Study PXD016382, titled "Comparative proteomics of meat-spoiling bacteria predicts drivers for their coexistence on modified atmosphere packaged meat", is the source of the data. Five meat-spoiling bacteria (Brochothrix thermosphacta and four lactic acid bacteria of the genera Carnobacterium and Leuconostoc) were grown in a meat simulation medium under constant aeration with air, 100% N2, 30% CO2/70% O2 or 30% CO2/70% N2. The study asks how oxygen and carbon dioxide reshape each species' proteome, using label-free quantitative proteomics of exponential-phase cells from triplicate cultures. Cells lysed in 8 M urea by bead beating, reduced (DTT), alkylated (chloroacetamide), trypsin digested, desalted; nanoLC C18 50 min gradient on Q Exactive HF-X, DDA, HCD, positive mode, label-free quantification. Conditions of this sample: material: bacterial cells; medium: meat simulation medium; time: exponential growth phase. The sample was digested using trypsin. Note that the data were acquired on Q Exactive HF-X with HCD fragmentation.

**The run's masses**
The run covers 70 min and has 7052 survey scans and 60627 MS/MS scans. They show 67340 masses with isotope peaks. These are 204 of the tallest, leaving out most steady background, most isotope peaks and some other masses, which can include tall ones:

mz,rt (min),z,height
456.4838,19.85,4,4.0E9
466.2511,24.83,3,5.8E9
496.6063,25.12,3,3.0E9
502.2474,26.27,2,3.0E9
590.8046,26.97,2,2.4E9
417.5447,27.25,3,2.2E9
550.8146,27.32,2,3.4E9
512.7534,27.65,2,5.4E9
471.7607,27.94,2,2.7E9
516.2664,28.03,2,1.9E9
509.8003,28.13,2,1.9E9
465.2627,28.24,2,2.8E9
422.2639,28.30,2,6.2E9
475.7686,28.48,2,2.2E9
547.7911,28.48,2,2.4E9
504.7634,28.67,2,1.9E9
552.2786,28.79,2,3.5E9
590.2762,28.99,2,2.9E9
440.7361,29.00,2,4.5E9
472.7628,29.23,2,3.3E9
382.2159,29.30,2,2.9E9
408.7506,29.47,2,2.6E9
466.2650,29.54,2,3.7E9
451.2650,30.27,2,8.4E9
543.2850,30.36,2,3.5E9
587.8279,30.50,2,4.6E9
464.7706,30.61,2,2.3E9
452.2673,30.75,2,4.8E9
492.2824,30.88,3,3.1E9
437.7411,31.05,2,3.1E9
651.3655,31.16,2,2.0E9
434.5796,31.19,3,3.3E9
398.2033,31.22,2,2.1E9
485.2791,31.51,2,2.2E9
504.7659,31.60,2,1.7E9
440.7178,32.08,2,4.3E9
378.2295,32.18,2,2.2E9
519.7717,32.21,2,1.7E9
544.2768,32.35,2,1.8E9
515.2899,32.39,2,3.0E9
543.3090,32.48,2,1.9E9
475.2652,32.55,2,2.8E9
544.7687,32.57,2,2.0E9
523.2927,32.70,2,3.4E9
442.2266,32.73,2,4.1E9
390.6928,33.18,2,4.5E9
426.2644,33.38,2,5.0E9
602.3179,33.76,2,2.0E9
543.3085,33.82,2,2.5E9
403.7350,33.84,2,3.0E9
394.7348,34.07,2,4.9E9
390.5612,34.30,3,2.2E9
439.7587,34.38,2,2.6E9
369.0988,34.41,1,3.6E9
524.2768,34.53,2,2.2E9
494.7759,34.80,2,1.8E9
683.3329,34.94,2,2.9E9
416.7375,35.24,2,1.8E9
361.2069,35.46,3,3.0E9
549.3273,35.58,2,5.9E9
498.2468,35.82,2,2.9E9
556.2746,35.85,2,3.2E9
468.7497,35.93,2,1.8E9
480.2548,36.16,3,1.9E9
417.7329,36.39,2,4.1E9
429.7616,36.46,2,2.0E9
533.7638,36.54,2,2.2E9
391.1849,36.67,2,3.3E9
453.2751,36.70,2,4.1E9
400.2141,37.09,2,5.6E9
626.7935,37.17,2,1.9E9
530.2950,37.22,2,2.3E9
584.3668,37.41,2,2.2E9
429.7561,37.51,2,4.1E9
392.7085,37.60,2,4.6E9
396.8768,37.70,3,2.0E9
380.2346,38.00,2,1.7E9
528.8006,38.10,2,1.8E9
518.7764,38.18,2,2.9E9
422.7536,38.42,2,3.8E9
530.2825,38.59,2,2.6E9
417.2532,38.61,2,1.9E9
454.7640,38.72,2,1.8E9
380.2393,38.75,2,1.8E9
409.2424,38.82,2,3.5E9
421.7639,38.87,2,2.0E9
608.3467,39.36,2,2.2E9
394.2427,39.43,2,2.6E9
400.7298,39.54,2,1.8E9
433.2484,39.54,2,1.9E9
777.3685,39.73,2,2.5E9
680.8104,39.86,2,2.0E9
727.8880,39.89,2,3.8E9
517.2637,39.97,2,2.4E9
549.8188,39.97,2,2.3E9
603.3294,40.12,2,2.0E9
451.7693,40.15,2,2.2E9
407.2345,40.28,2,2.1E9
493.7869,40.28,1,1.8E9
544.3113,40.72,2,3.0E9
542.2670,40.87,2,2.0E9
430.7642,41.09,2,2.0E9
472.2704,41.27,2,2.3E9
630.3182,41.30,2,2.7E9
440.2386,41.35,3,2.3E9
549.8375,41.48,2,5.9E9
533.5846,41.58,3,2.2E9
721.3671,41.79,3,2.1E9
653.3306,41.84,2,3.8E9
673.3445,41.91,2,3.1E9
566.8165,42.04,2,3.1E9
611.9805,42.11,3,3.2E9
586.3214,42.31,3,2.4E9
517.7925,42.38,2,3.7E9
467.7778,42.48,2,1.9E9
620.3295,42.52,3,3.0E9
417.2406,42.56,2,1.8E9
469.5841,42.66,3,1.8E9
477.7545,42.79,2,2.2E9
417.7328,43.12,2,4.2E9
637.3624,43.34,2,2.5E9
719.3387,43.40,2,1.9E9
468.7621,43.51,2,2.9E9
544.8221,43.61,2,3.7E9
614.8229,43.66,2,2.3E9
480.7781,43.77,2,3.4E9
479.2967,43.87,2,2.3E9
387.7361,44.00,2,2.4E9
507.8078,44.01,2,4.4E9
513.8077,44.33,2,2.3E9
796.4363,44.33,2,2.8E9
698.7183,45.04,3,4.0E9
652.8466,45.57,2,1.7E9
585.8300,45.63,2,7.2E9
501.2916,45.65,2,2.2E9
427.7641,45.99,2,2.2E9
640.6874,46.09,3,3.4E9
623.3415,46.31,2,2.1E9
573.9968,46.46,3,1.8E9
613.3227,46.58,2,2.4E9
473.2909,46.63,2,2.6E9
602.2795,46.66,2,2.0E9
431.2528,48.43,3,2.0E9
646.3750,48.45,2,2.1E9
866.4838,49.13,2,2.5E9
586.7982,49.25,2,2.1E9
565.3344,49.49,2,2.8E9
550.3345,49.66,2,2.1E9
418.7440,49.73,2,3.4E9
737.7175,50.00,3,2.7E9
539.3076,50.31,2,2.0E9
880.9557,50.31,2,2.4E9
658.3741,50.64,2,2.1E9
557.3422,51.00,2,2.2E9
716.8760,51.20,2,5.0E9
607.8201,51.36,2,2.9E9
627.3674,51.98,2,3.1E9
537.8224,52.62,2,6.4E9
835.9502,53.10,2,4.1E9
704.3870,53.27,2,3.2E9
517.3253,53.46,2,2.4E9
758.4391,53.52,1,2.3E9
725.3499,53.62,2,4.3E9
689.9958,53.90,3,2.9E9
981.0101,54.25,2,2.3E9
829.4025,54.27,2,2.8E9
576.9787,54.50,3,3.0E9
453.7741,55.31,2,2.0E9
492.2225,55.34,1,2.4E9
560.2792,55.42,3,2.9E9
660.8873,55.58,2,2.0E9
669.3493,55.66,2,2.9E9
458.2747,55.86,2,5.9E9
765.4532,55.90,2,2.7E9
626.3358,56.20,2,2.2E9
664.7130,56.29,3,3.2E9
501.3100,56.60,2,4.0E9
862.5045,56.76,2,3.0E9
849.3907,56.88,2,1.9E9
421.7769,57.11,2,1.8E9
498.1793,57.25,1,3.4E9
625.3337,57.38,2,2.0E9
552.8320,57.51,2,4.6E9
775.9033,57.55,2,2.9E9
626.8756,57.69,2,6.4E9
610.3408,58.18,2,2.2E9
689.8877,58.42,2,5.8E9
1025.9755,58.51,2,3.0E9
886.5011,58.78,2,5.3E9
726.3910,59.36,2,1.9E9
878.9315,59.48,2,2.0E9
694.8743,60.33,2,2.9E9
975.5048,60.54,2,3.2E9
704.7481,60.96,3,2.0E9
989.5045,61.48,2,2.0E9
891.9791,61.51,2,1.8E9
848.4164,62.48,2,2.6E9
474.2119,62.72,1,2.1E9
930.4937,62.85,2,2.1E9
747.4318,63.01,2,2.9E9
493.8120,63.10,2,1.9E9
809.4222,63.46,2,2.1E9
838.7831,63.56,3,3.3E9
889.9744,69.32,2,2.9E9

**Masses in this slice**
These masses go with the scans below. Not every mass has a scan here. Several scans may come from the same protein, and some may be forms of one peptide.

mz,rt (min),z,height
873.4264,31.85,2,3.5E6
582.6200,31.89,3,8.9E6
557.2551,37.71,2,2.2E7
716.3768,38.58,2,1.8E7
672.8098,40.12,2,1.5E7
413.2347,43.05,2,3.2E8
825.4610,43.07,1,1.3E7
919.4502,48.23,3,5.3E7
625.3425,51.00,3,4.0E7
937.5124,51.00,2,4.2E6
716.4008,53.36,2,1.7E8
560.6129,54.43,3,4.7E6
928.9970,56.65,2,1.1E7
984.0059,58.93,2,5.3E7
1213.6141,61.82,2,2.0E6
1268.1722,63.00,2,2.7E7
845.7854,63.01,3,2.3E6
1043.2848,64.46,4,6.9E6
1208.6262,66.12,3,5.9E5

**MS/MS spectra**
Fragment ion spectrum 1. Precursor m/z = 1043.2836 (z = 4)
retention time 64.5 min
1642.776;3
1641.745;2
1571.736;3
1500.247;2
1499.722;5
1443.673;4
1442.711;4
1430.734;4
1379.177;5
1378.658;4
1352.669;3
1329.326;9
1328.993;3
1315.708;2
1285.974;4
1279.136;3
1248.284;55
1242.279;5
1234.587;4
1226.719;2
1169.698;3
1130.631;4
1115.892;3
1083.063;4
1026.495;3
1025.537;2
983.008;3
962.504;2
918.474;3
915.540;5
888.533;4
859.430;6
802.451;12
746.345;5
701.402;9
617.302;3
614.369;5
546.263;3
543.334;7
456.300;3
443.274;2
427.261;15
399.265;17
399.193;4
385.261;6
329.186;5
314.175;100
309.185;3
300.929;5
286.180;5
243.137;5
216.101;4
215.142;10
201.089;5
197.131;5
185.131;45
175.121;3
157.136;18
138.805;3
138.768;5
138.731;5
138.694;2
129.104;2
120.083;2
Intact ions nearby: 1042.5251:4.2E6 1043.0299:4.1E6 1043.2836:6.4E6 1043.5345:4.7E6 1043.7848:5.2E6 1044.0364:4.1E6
Assignment: IAEIPTAEFAEIKAEFEDTVENYKDNASQLTSASAPIR selected as M+1
Confidence in the match: 99%
Peak labels:
mz,ion
120.083,F immonium
157.136,a2
175.121,y1
185.131,b2
197.131,LT-H2O internal
201.089,AE internal
215.142,LT internal
216.101,SQ internal
243.137,EI internal
286.180,a3
314.175,b3
329.186,KAE internal
385.261,y3
399.193,PTAE internal
399.265,a4
427.261,b4
456.300,y4
543.334,y5
546.263,PTAEF internal
614.369,y6
617.302,PTAEFA internal
701.402,y7
802.451,y8
915.540,y9
918.474,y17++
983.008,y18++
1025.537,b10-H2O
1083.063,y20++
1130.631,y11
1248.284,y34+++
1285.974,y35+++
1315.708,y13
1328.993,y36+++
1329.326,y36+++ M+1
1352.669,y37+++
1378.658,y25++
1430.734,y14
1442.711,y26++

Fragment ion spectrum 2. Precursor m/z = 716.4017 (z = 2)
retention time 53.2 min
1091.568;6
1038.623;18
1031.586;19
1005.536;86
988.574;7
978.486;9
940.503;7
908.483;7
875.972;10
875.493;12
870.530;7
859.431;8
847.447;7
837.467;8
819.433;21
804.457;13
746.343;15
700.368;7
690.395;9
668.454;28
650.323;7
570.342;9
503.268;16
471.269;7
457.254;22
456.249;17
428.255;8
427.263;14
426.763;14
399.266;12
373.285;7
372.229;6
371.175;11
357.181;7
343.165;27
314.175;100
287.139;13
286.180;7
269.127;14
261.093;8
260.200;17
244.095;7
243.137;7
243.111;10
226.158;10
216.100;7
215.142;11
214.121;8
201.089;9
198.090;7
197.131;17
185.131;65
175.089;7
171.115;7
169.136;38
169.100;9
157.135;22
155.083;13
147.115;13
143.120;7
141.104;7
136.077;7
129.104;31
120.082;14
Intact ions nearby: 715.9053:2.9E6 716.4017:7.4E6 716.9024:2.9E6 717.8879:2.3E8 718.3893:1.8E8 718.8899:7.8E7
Assignment: IAEIPTAEFAEIK
Confidence in the match: 99%
Peak labels:
mz,ion
120.082,F immonium
129.104,y1-H2O
147.115,y1
157.135,a2
185.131,b2
260.200,y2
286.180,a3
314.175,b3
399.266,a4
427.263,b4
503.268,y9++
908.483,y8
1005.536,y9

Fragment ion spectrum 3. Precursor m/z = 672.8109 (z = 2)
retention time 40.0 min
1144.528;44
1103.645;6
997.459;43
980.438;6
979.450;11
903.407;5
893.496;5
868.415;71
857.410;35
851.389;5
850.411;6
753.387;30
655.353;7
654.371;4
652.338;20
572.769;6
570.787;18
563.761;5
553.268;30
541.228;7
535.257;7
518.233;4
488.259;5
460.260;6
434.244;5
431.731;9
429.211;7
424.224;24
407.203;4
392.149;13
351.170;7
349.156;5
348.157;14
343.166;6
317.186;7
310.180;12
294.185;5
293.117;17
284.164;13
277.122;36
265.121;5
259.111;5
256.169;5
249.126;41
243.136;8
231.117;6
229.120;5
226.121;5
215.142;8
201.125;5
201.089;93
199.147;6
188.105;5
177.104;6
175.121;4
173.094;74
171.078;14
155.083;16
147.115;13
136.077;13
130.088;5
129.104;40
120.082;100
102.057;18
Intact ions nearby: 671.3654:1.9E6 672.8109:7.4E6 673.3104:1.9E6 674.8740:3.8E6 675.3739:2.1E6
Assignment: AEFEDTVENYK
Confidence in the match: 99%
Peak labels:
mz,ion
102.057,E immonium
120.082,F immonium
129.104,y1-H2O
130.088,y1-NH3
136.077,Y immonium
147.115,y1
173.094,a2
201.089,b2
201.125,TV internal
229.120,VE internal
249.126,EF-CO internal
259.111,EF-H2O internal
277.122,EF internal
310.180,y2
343.166,VEN internal
348.157,b3
392.149,FED internal
424.224,y3
535.257,y4-H2O
553.268,y4
563.761,y9-H2O++
572.769,y9++
652.338,y5
753.387,y6
850.411,y7-H2O
851.389,y7-NH3
868.415,y7
979.450,y8-H2O
980.438,y8-NH3
997.459,y8
1144.528,y9

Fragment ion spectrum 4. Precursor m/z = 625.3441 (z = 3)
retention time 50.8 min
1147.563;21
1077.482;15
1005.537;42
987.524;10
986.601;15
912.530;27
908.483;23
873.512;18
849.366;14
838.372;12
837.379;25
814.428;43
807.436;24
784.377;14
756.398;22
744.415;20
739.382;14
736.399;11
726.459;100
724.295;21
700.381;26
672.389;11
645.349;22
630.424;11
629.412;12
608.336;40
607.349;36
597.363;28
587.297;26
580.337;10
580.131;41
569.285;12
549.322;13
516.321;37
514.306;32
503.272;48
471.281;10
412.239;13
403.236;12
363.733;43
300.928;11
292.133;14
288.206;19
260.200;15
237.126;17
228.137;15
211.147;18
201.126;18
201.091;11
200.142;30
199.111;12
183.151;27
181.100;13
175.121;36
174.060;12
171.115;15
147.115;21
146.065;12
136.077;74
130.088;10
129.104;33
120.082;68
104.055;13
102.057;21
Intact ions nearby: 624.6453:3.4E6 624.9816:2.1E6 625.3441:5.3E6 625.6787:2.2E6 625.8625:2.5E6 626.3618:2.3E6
Against scan 2, this peptide measures about 442.22 Da heavier. Recurring here: scan 2's y1, y2, y8, y9 and y9++. Shifted by that mass: scan 2's b3 to 756.398 (b7 here).
Assignment: QADKIAEIPTAEFAEIK
Confidence in the match: 99%
Peak labels:
mz,ion
102.057,E immonium
120.082,F immonium
129.104,y1-H2O
130.088,y1-NH3
147.115,y1
260.200,y2
503.272,y9++
607.349,y5
736.399,y6
756.398,b7
807.436,y7
908.483,y8
987.524,y9-H2O
1005.537,y9
Likely also present: RNNTTINFGEPIIIDR [z=3] - y1 175.121, y3 403.236, y4 516.321, b5 587.297, b6 700.381, y6 726.459, b7 814.428, y8 912.530, b10 1147.563

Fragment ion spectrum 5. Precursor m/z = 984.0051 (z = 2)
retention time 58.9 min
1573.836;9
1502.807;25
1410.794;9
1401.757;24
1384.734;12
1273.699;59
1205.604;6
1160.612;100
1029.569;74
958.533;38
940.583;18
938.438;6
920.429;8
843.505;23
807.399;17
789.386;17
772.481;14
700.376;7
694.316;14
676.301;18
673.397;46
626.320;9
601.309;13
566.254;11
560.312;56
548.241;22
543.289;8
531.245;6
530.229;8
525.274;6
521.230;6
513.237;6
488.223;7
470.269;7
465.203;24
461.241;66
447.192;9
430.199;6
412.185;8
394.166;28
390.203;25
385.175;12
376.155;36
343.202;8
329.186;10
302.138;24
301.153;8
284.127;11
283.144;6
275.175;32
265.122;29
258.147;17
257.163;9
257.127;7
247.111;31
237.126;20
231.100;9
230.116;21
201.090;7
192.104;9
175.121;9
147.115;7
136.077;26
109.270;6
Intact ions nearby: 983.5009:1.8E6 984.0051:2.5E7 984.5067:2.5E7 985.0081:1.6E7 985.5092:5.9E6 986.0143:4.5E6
Assignment: YTEATQLMADAVIVADQK
Confidence in the match: 99%
Peak labels:
mz,ion
136.077,Y immonium
147.115,y1
201.090,EA internal
230.116,TQ internal
231.100,TE internal
237.126,a2
247.111,b2-H2O
257.163,y2-H2O
258.147,y2-NH3
265.122,b2
275.175,y2
283.144,ATQ-H2O internal
284.127,TEA-H2O internal
301.153,ATQ internal
302.138,TEA internal
343.202,TQL internal
376.155,b3-H2O
390.203,y3
394.166,b3
430.199,EATQ internal
447.192,b4-H2O
461.241,y4
465.203,b4
543.289,y5-NH3
548.241,b5-H2O
560.312,y5
566.254,b5
673.397,y6
676.301,b6-H2O
694.316,b6
789.386,b7-H2O
807.399,b7
843.505,y8
920.429,b8-H2O
938.438,b8
958.533,y9
1029.569,y10
1160.612,y11
1273.699,y12
1384.734,y13-NH3
1401.757,y13
1502.807,y14
1573.836,y15

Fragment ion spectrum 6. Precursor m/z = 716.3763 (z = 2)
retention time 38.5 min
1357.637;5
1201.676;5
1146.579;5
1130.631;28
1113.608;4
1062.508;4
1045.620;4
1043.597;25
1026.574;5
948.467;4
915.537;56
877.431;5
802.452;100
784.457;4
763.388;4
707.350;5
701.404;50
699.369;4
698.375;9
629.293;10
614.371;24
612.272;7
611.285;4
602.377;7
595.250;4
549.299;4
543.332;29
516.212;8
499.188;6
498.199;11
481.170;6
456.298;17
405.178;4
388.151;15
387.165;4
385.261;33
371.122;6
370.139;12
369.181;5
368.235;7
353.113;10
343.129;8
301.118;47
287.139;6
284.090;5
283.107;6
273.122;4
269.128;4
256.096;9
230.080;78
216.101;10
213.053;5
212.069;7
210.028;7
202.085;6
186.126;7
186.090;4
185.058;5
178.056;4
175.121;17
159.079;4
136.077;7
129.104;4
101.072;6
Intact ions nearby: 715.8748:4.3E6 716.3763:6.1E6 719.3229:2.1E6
Assignment: DNASQLTSASAPIR selected as M+1
Confidence in the match: 99%
Peak labels:
mz,ion
101.072,Q immonium
159.079,AS internal
175.121,y1
186.090,NA internal
202.085,a2
212.069,b2-H2O
213.053,b2-NH3
216.101,SQ internal
230.080,b2
269.128,ASQ-H2O internal
273.122,a3
283.107,b3-H2O
284.090,b3-NH3
287.139,ASQ internal
301.118,b3
368.235,y3-NH3
370.139,b4-H2O
371.122,b4-NH3
385.261,y3
388.151,b4
456.298,y4
498.199,b5-H2O
499.188,b5-NH3
516.212,b5
543.332,y5
611.285,b6-H2O
612.272,b6-NH3
614.371,y6
629.293,b6
701.404,y7
802.452,y8
915.537,y9
1026.574,y10-NH3
1043.597,y10
1113.608,y11-NH3
1130.631,y11
1201.676,y12

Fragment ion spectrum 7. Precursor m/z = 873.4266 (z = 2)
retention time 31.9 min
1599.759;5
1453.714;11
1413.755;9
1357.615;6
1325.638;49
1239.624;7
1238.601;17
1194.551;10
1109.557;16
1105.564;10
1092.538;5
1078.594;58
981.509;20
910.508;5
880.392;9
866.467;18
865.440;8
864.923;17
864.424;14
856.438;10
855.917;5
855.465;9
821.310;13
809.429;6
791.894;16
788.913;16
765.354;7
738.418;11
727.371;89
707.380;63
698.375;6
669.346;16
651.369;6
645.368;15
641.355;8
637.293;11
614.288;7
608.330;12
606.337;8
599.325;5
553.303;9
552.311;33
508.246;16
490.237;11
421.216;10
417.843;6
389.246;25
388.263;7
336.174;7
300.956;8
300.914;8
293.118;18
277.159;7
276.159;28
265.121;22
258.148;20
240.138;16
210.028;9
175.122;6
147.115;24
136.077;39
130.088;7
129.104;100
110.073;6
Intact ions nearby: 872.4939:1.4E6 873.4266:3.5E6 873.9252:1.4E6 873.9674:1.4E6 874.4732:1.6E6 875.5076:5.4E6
Assignment: YEKSEQDQSVYLEK
Confidence in the match: 99%
Peak labels:
mz,ion
129.104,y1-H2O
130.088,y1-NH3
136.077,Y immonium
147.115,y1
258.148,y2-H2O
265.121,a2
276.159,y2
277.159,YL internal
293.118,b2
389.246,y3
421.216,b3
490.237,b4-H2O
508.246,b4
552.311,y4
637.293,b5
651.369,y5
727.371,y12++
738.418,y6
765.354,b6
791.894,y13++
864.424,precursor-H2O++
864.923,precursor-NH3++
866.467,y7
880.392,b7
981.509,y8
1092.538,y9-NH3
1109.557,y9
1194.551,b10
1238.601,y10
1325.638,y11
1357.615,b11
1453.714,y12
1599.759,b13

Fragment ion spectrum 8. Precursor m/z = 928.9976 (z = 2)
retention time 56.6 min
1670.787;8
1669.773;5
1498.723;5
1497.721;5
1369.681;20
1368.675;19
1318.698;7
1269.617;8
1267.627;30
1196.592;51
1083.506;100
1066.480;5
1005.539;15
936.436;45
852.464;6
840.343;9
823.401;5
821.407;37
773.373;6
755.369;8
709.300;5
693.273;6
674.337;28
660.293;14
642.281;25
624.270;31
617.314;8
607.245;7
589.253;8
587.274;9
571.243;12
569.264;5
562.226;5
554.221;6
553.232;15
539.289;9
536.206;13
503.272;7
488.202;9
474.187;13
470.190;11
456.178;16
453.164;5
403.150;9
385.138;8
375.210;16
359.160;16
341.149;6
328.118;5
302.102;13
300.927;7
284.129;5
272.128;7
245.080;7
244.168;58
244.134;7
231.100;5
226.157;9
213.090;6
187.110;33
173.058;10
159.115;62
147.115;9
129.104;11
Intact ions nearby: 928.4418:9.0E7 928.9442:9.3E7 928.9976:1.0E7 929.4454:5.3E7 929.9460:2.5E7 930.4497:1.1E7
Compared with scan 4, this peptide measures about 17.03 Da lighter. Recurring here: scan 4's y1, y9 and y9++.
Assignment: (pyro)-QADKIAEIPTAEFAEIK
Confidence in the match: 60%
Also possible: another sequence or form - 40%
Peak labels:
mz,ion
129.104,y1-H2O
147.115,y1
503.272,y9++
539.289,b5
617.314,b12-NH3++
852.464,b8
1005.539,y9
1318.698,y12

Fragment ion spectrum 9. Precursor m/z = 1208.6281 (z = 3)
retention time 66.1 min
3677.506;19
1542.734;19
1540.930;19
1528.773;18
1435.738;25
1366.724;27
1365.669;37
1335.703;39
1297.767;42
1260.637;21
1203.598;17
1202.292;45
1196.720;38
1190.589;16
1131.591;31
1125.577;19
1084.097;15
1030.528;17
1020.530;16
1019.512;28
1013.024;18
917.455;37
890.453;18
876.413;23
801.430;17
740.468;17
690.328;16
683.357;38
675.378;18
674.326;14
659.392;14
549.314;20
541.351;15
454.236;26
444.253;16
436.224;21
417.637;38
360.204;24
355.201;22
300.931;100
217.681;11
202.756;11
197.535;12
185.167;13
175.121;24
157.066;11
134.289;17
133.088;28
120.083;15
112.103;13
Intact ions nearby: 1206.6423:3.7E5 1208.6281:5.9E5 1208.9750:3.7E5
Assignment: no confident match

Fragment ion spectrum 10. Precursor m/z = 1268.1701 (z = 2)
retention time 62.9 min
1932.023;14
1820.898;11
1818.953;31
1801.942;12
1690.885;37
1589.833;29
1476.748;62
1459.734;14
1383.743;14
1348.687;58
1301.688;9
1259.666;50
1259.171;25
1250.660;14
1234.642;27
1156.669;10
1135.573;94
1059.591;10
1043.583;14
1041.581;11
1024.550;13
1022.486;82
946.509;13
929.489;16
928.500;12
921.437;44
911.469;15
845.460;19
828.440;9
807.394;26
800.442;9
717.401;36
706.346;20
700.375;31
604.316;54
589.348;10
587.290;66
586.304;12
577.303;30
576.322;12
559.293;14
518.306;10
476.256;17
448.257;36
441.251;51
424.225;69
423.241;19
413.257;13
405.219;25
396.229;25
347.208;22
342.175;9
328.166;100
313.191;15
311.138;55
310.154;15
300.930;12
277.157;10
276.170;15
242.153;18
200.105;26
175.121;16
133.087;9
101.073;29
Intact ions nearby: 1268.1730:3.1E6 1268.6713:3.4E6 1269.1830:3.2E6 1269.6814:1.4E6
Assignment: QAQIYIQTLQNVLTNTEETATR
Confidence in the match: 99%
Peak labels:
mz,ion
101.073,a1
175.121,y1
200.105,b2
242.153,QI internal
276.170,y2
277.157,IY internal
310.154,b3-H2O
311.138,b3-NH3
313.191,AQI internal
328.166,b3
347.208,y3
405.219,QIY internal
413.257,a4
423.241,b4-H2O
424.225,b4-NH3
441.251,b4
448.257,y4
476.256,AQIY internal
518.306,QIYI internal
559.293,y5-H2O
576.322,a5
577.303,y5
586.304,b5-H2O
587.290,b5-NH3
604.316,b5
700.375,b6-NH3
706.346,y6
717.401,b6
807.394,y7
828.440,b7-NH3
845.460,b7
921.437,y8
928.500,b8-H2O
929.489,b8-NH3
946.509,b8
1022.486,y9
1041.581,b9-H2O
1059.591,b9
1135.573,y10
1234.642,y11
1259.171,precursor-H2O++
1259.666,precursor-NH3++
1348.687,y12
1383.743,b12-NH3
1476.748,y13
1589.833,y14
1690.885,y15
1818.953,y16
1932.023,y17

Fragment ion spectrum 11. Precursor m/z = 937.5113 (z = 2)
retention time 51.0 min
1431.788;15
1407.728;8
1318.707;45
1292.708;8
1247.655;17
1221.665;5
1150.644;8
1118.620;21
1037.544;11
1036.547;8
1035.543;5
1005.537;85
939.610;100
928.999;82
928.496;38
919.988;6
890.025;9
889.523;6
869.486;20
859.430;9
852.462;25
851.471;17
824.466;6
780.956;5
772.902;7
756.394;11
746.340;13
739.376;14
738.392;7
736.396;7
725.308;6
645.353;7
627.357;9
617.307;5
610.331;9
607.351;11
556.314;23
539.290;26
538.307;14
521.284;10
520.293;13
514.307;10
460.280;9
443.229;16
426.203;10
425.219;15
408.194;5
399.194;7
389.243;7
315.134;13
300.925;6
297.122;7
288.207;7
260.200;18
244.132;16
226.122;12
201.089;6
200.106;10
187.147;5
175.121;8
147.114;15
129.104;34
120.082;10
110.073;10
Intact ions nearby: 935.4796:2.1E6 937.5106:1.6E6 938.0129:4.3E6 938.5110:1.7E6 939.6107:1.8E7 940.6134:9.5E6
Same neutral mass as scan 4, in a different charge state and at about the same time. Recurring here: scan 4's b7, y1, y2, y5, y6 and y9.
Assignment: QADKIAEIPTAEFAEIK
Confidence in the match: 99%
Peak labels:
mz,ion
120.082,F immonium
129.104,y1-H2O
147.114,y1
200.106,b2
201.089,AE internal
244.132,DK internal
260.200,y2
297.122,b3-H2O
315.134,b3
389.243,y3
399.194,PTAE internal
425.219,b4-H2O
426.203,b4-NH3
443.229,b4
460.280,y4
538.307,b5-H2O
539.290,b5-NH3
556.314,b5
607.351,y5
610.331,b6-NH3
627.357,b6
736.396,y6
738.392,b7-H2O
739.376,b7-NH3
756.394,b7
851.471,b8-H2O
852.462,b8-NH3
869.486,b8
928.496,precursor-H2O++
928.999,precursor-NH3++
1005.537,y9
1118.620,y10
1247.655,y11
1318.707,y12
1431.788,y13

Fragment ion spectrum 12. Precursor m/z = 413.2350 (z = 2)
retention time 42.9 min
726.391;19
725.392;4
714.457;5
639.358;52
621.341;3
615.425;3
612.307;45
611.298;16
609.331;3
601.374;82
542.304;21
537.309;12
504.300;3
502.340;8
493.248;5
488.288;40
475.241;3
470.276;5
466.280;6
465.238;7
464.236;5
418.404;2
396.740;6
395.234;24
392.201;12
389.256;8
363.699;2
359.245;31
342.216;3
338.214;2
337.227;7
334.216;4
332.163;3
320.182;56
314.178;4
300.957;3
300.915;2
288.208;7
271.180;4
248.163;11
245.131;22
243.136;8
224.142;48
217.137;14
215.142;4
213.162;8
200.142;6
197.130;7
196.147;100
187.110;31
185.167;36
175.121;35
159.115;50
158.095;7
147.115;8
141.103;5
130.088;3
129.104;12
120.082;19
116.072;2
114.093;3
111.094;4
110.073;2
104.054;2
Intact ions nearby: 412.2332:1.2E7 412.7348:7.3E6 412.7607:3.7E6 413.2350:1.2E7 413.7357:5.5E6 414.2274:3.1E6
Assignment: VSPFFTK
Confidence in the match: 99%
Peak labels:
mz,ion
120.082,F immonium
129.104,y1-H2O
130.088,y1-NH3
147.115,y1
159.115,a2
187.110,b2
248.163,y2
320.182,y5++
332.163,SPF internal
363.699,y6++
392.201,PFF internal
395.234,y3
493.248,PFFT internal
542.304,y4
621.341,y5-H2O
639.358,y5
726.391,y6

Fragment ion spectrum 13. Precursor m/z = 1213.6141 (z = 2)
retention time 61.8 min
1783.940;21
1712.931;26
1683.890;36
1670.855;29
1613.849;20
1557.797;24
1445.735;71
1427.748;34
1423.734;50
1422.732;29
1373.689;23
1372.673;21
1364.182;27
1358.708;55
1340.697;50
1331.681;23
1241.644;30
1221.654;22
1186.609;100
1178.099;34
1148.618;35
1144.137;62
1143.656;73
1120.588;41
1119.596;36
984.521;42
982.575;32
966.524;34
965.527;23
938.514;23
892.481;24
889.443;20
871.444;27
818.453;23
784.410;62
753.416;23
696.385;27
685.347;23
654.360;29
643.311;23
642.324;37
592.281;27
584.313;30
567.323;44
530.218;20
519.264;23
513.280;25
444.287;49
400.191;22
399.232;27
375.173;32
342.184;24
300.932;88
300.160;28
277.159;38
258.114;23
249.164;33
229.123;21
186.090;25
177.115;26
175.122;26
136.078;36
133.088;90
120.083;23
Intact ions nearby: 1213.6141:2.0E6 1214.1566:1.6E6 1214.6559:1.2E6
Assignment: unassigned

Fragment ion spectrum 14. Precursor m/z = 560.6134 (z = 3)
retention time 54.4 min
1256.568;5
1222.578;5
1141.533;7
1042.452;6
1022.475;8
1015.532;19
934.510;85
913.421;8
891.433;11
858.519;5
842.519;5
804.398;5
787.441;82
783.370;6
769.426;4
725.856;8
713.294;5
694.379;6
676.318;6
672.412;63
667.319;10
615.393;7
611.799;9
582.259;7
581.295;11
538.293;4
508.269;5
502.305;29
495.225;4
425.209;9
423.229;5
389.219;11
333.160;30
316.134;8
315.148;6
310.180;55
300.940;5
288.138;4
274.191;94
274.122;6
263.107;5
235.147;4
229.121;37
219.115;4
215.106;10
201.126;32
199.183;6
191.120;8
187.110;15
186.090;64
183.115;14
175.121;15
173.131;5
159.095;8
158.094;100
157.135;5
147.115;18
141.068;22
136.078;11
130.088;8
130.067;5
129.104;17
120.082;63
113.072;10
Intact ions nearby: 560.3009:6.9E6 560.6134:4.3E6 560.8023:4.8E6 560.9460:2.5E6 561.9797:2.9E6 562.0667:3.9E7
Assignment: none found

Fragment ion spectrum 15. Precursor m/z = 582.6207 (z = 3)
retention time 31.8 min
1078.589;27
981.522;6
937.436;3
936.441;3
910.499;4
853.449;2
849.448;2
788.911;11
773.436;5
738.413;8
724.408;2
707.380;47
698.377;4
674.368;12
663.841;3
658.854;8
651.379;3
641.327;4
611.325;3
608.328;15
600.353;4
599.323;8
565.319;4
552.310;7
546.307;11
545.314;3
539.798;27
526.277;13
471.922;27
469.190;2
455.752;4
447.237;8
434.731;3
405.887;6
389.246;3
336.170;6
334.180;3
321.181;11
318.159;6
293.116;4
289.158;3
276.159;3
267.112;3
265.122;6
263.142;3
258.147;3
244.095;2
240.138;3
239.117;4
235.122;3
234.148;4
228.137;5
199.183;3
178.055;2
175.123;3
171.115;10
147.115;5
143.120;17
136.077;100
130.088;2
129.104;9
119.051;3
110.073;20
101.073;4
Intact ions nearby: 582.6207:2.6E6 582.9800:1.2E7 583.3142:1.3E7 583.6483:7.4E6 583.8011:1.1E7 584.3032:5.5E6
Same neutral mass as scan 7, at another charge and at about the same time. The peaks in common include scan 7's b2, y1, y2, y3, y4, y5 and y6.
Assignment: YEKSEQDQSVYLEK
Confidence in the match: 99%
Peak labels:
mz,ion
101.073,Q immonium
129.104,y1-H2O
130.088,y1-NH3
136.077,Y immonium
147.115,y1
258.147,y2-H2O
265.122,a2
276.159,y2
293.116,b2
389.246,y3
552.310,y4
651.379,y5
738.413,y6
849.448,y7-NH3
Likely also present: GLYPTHPAHVQVSGQR [z=3] - b2 171.115, y1 175.123, b3 334.180, y4 447.237, y5 546.307, y6 674.368, y7 773.436, y8 910.499, y10 1078.589

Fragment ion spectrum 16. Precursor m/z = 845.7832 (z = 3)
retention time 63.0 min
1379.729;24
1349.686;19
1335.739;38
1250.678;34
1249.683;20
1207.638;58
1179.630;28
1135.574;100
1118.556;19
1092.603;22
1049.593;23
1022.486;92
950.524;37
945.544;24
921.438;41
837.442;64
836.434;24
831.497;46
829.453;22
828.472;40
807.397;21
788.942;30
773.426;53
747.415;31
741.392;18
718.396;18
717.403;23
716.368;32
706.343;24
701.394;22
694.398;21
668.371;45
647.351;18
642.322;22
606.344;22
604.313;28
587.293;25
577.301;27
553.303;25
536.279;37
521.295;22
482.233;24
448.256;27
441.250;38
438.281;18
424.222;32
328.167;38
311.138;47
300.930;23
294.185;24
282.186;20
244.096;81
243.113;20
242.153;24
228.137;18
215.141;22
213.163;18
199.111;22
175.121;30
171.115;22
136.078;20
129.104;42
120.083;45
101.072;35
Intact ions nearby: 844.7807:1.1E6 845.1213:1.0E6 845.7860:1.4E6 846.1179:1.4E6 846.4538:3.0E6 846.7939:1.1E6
Same neutral mass as scan 10, at another charge and at about the same time. Shared peaks include that scan's y1, y4, y5, y6, y7, y8, y9 and y10.
Assignment: QAQIYIQTLQNVLTNTEETATR
Confidence in the match: 99%
Peak labels:
mz,ion
101.072,a1
136.078,Y immonium
175.121,y1
311.138,b3-NH3
328.167,b3
424.222,b4-NH3
441.250,b4
448.256,y4
577.301,y5
587.293,b5-NH3
604.313,b5
706.343,y6
717.403,b6
807.397,y7
921.438,y8
1022.486,y9
1118.556,y10-NH3
1135.574,y10

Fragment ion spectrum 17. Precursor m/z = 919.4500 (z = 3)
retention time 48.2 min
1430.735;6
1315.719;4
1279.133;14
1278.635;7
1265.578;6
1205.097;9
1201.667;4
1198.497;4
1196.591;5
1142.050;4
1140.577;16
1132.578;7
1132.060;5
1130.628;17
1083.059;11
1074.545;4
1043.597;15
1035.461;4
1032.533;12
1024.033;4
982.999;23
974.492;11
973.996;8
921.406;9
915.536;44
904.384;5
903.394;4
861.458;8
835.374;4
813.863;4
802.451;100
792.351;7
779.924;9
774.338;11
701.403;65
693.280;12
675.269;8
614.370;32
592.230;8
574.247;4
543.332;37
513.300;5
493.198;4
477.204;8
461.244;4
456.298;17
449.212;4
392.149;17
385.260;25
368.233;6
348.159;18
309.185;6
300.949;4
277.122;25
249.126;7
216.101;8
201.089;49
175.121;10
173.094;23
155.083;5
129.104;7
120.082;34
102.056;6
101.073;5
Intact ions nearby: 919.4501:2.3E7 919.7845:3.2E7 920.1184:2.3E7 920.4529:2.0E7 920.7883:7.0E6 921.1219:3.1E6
Relative to scan 3, this peptide measures about 1411.72 Da heavier. Recurring here: that scan's b2 and b3. Moved by the same mass, divided by the ion's charge: scan 3's y9++ to 1278.635 (y23++ here).
Assignment: AEFEDTVENYKDNASQLTSASAPIR
Confidence in the match: 99%
Peak labels:
mz,ion
101.073,Q immonium
102.056,E immonium
120.082,F immonium
173.094,a2
175.121,y1
201.089,b2
216.101,SQ internal
249.126,EF-CO internal
277.122,EF internal
348.159,b3
368.233,y3-NH3
385.260,y3
392.149,FED internal
456.298,y4
477.204,b4
493.198,FEDT internal
513.300,y10-H2O++
543.332,y5
592.230,b5
614.370,y6
675.269,b6-H2O
693.280,b6
701.403,y7
774.338,b7-H2O
779.924,y15++
792.351,b7
802.451,y8
813.863,b14++
861.458,y16++
915.536,y9
921.406,b16++
973.996,y18-H2O++
974.492,y18-NH3++
982.999,y18++
1032.533,y19++
1043.597,y10
1074.545,y20-NH3++
1083.059,y20++
1130.628,y11
1132.060,y21-NH3++
1140.577,y21++
1196.591,y22-NH3++
1198.497,b10
1201.667,y12
1205.097,y22++
1278.635,y23++
1279.133,y23++ M+1
1315.719,y13
1430.735,y14

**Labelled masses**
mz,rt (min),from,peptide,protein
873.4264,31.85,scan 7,YEKSEQDQSVYLEK,Chemotaxis protein (A0AB35G1P0)
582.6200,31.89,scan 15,YEKSEQDQSVYLEK,Chemotaxis protein (A0AB35G1P0)
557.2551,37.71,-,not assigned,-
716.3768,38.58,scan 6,DNASQLTSASAPIR selected as M+1,Chemotaxis protein (A0AB35G1P0)
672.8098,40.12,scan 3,AEFEDTVENYK,Chemotaxis protein (A0AB35G1P0)
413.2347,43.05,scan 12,VSPFFTK,Chemotaxis protein (A0AB35G1P0)
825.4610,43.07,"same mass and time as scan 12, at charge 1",VSPFFTK,Chemotaxis protein (A0AB35G1P0)
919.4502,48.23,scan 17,AEFEDTVENYKDNASQLTSASAPIR,Chemotaxis protein (A0AB35G1P0)
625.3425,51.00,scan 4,QADKIAEIPTAEFAEIK,Chemotaxis protein (A0AB35G1P0)
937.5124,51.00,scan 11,QADKIAEIPTAEFAEIK,Chemotaxis protein (A0AB35G1P0)
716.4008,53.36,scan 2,IAEIPTAEFAEIK,Chemotaxis protein (A0AB35G1P0)
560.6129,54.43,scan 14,not assigned,-
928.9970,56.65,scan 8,(pyro)-QADKIAEIPTAEFAEIK (uncertain),"Chemotaxis protein (A0AB35G1P0), if the peptide is right"
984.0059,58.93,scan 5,YTEATQLMADAVIVADQK,Chemotaxis protein (A0AB35G1P0)
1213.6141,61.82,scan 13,not assigned,-
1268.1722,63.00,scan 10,QAQIYIQTLQNVLTNTEETATR,Chemotaxis protein (A0AB35G1P0)
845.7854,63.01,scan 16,QAQIYIQTLQNVLTNTEETATR,Chemotaxis protein (A0AB35G1P0)
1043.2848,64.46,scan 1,IAEIPTAEFAEIKAEFEDTVENYKDNASQLTSASAPIR selected as M+1,Chemotaxis protein (A0AB35G1P0)
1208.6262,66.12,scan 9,not assigned,-

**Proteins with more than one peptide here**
- Scans 1, 2, 3, 4, 5, 6, 7, 10, 11, 12, 15, 16 and 17: 10 peptides of Chemotaxis protein (KII88_09405, A0AB35G1P0). These scans cover residues 8-36, 42-83, 98-115 and 121-134 of its 147 residues. Scan 8 may belong here too.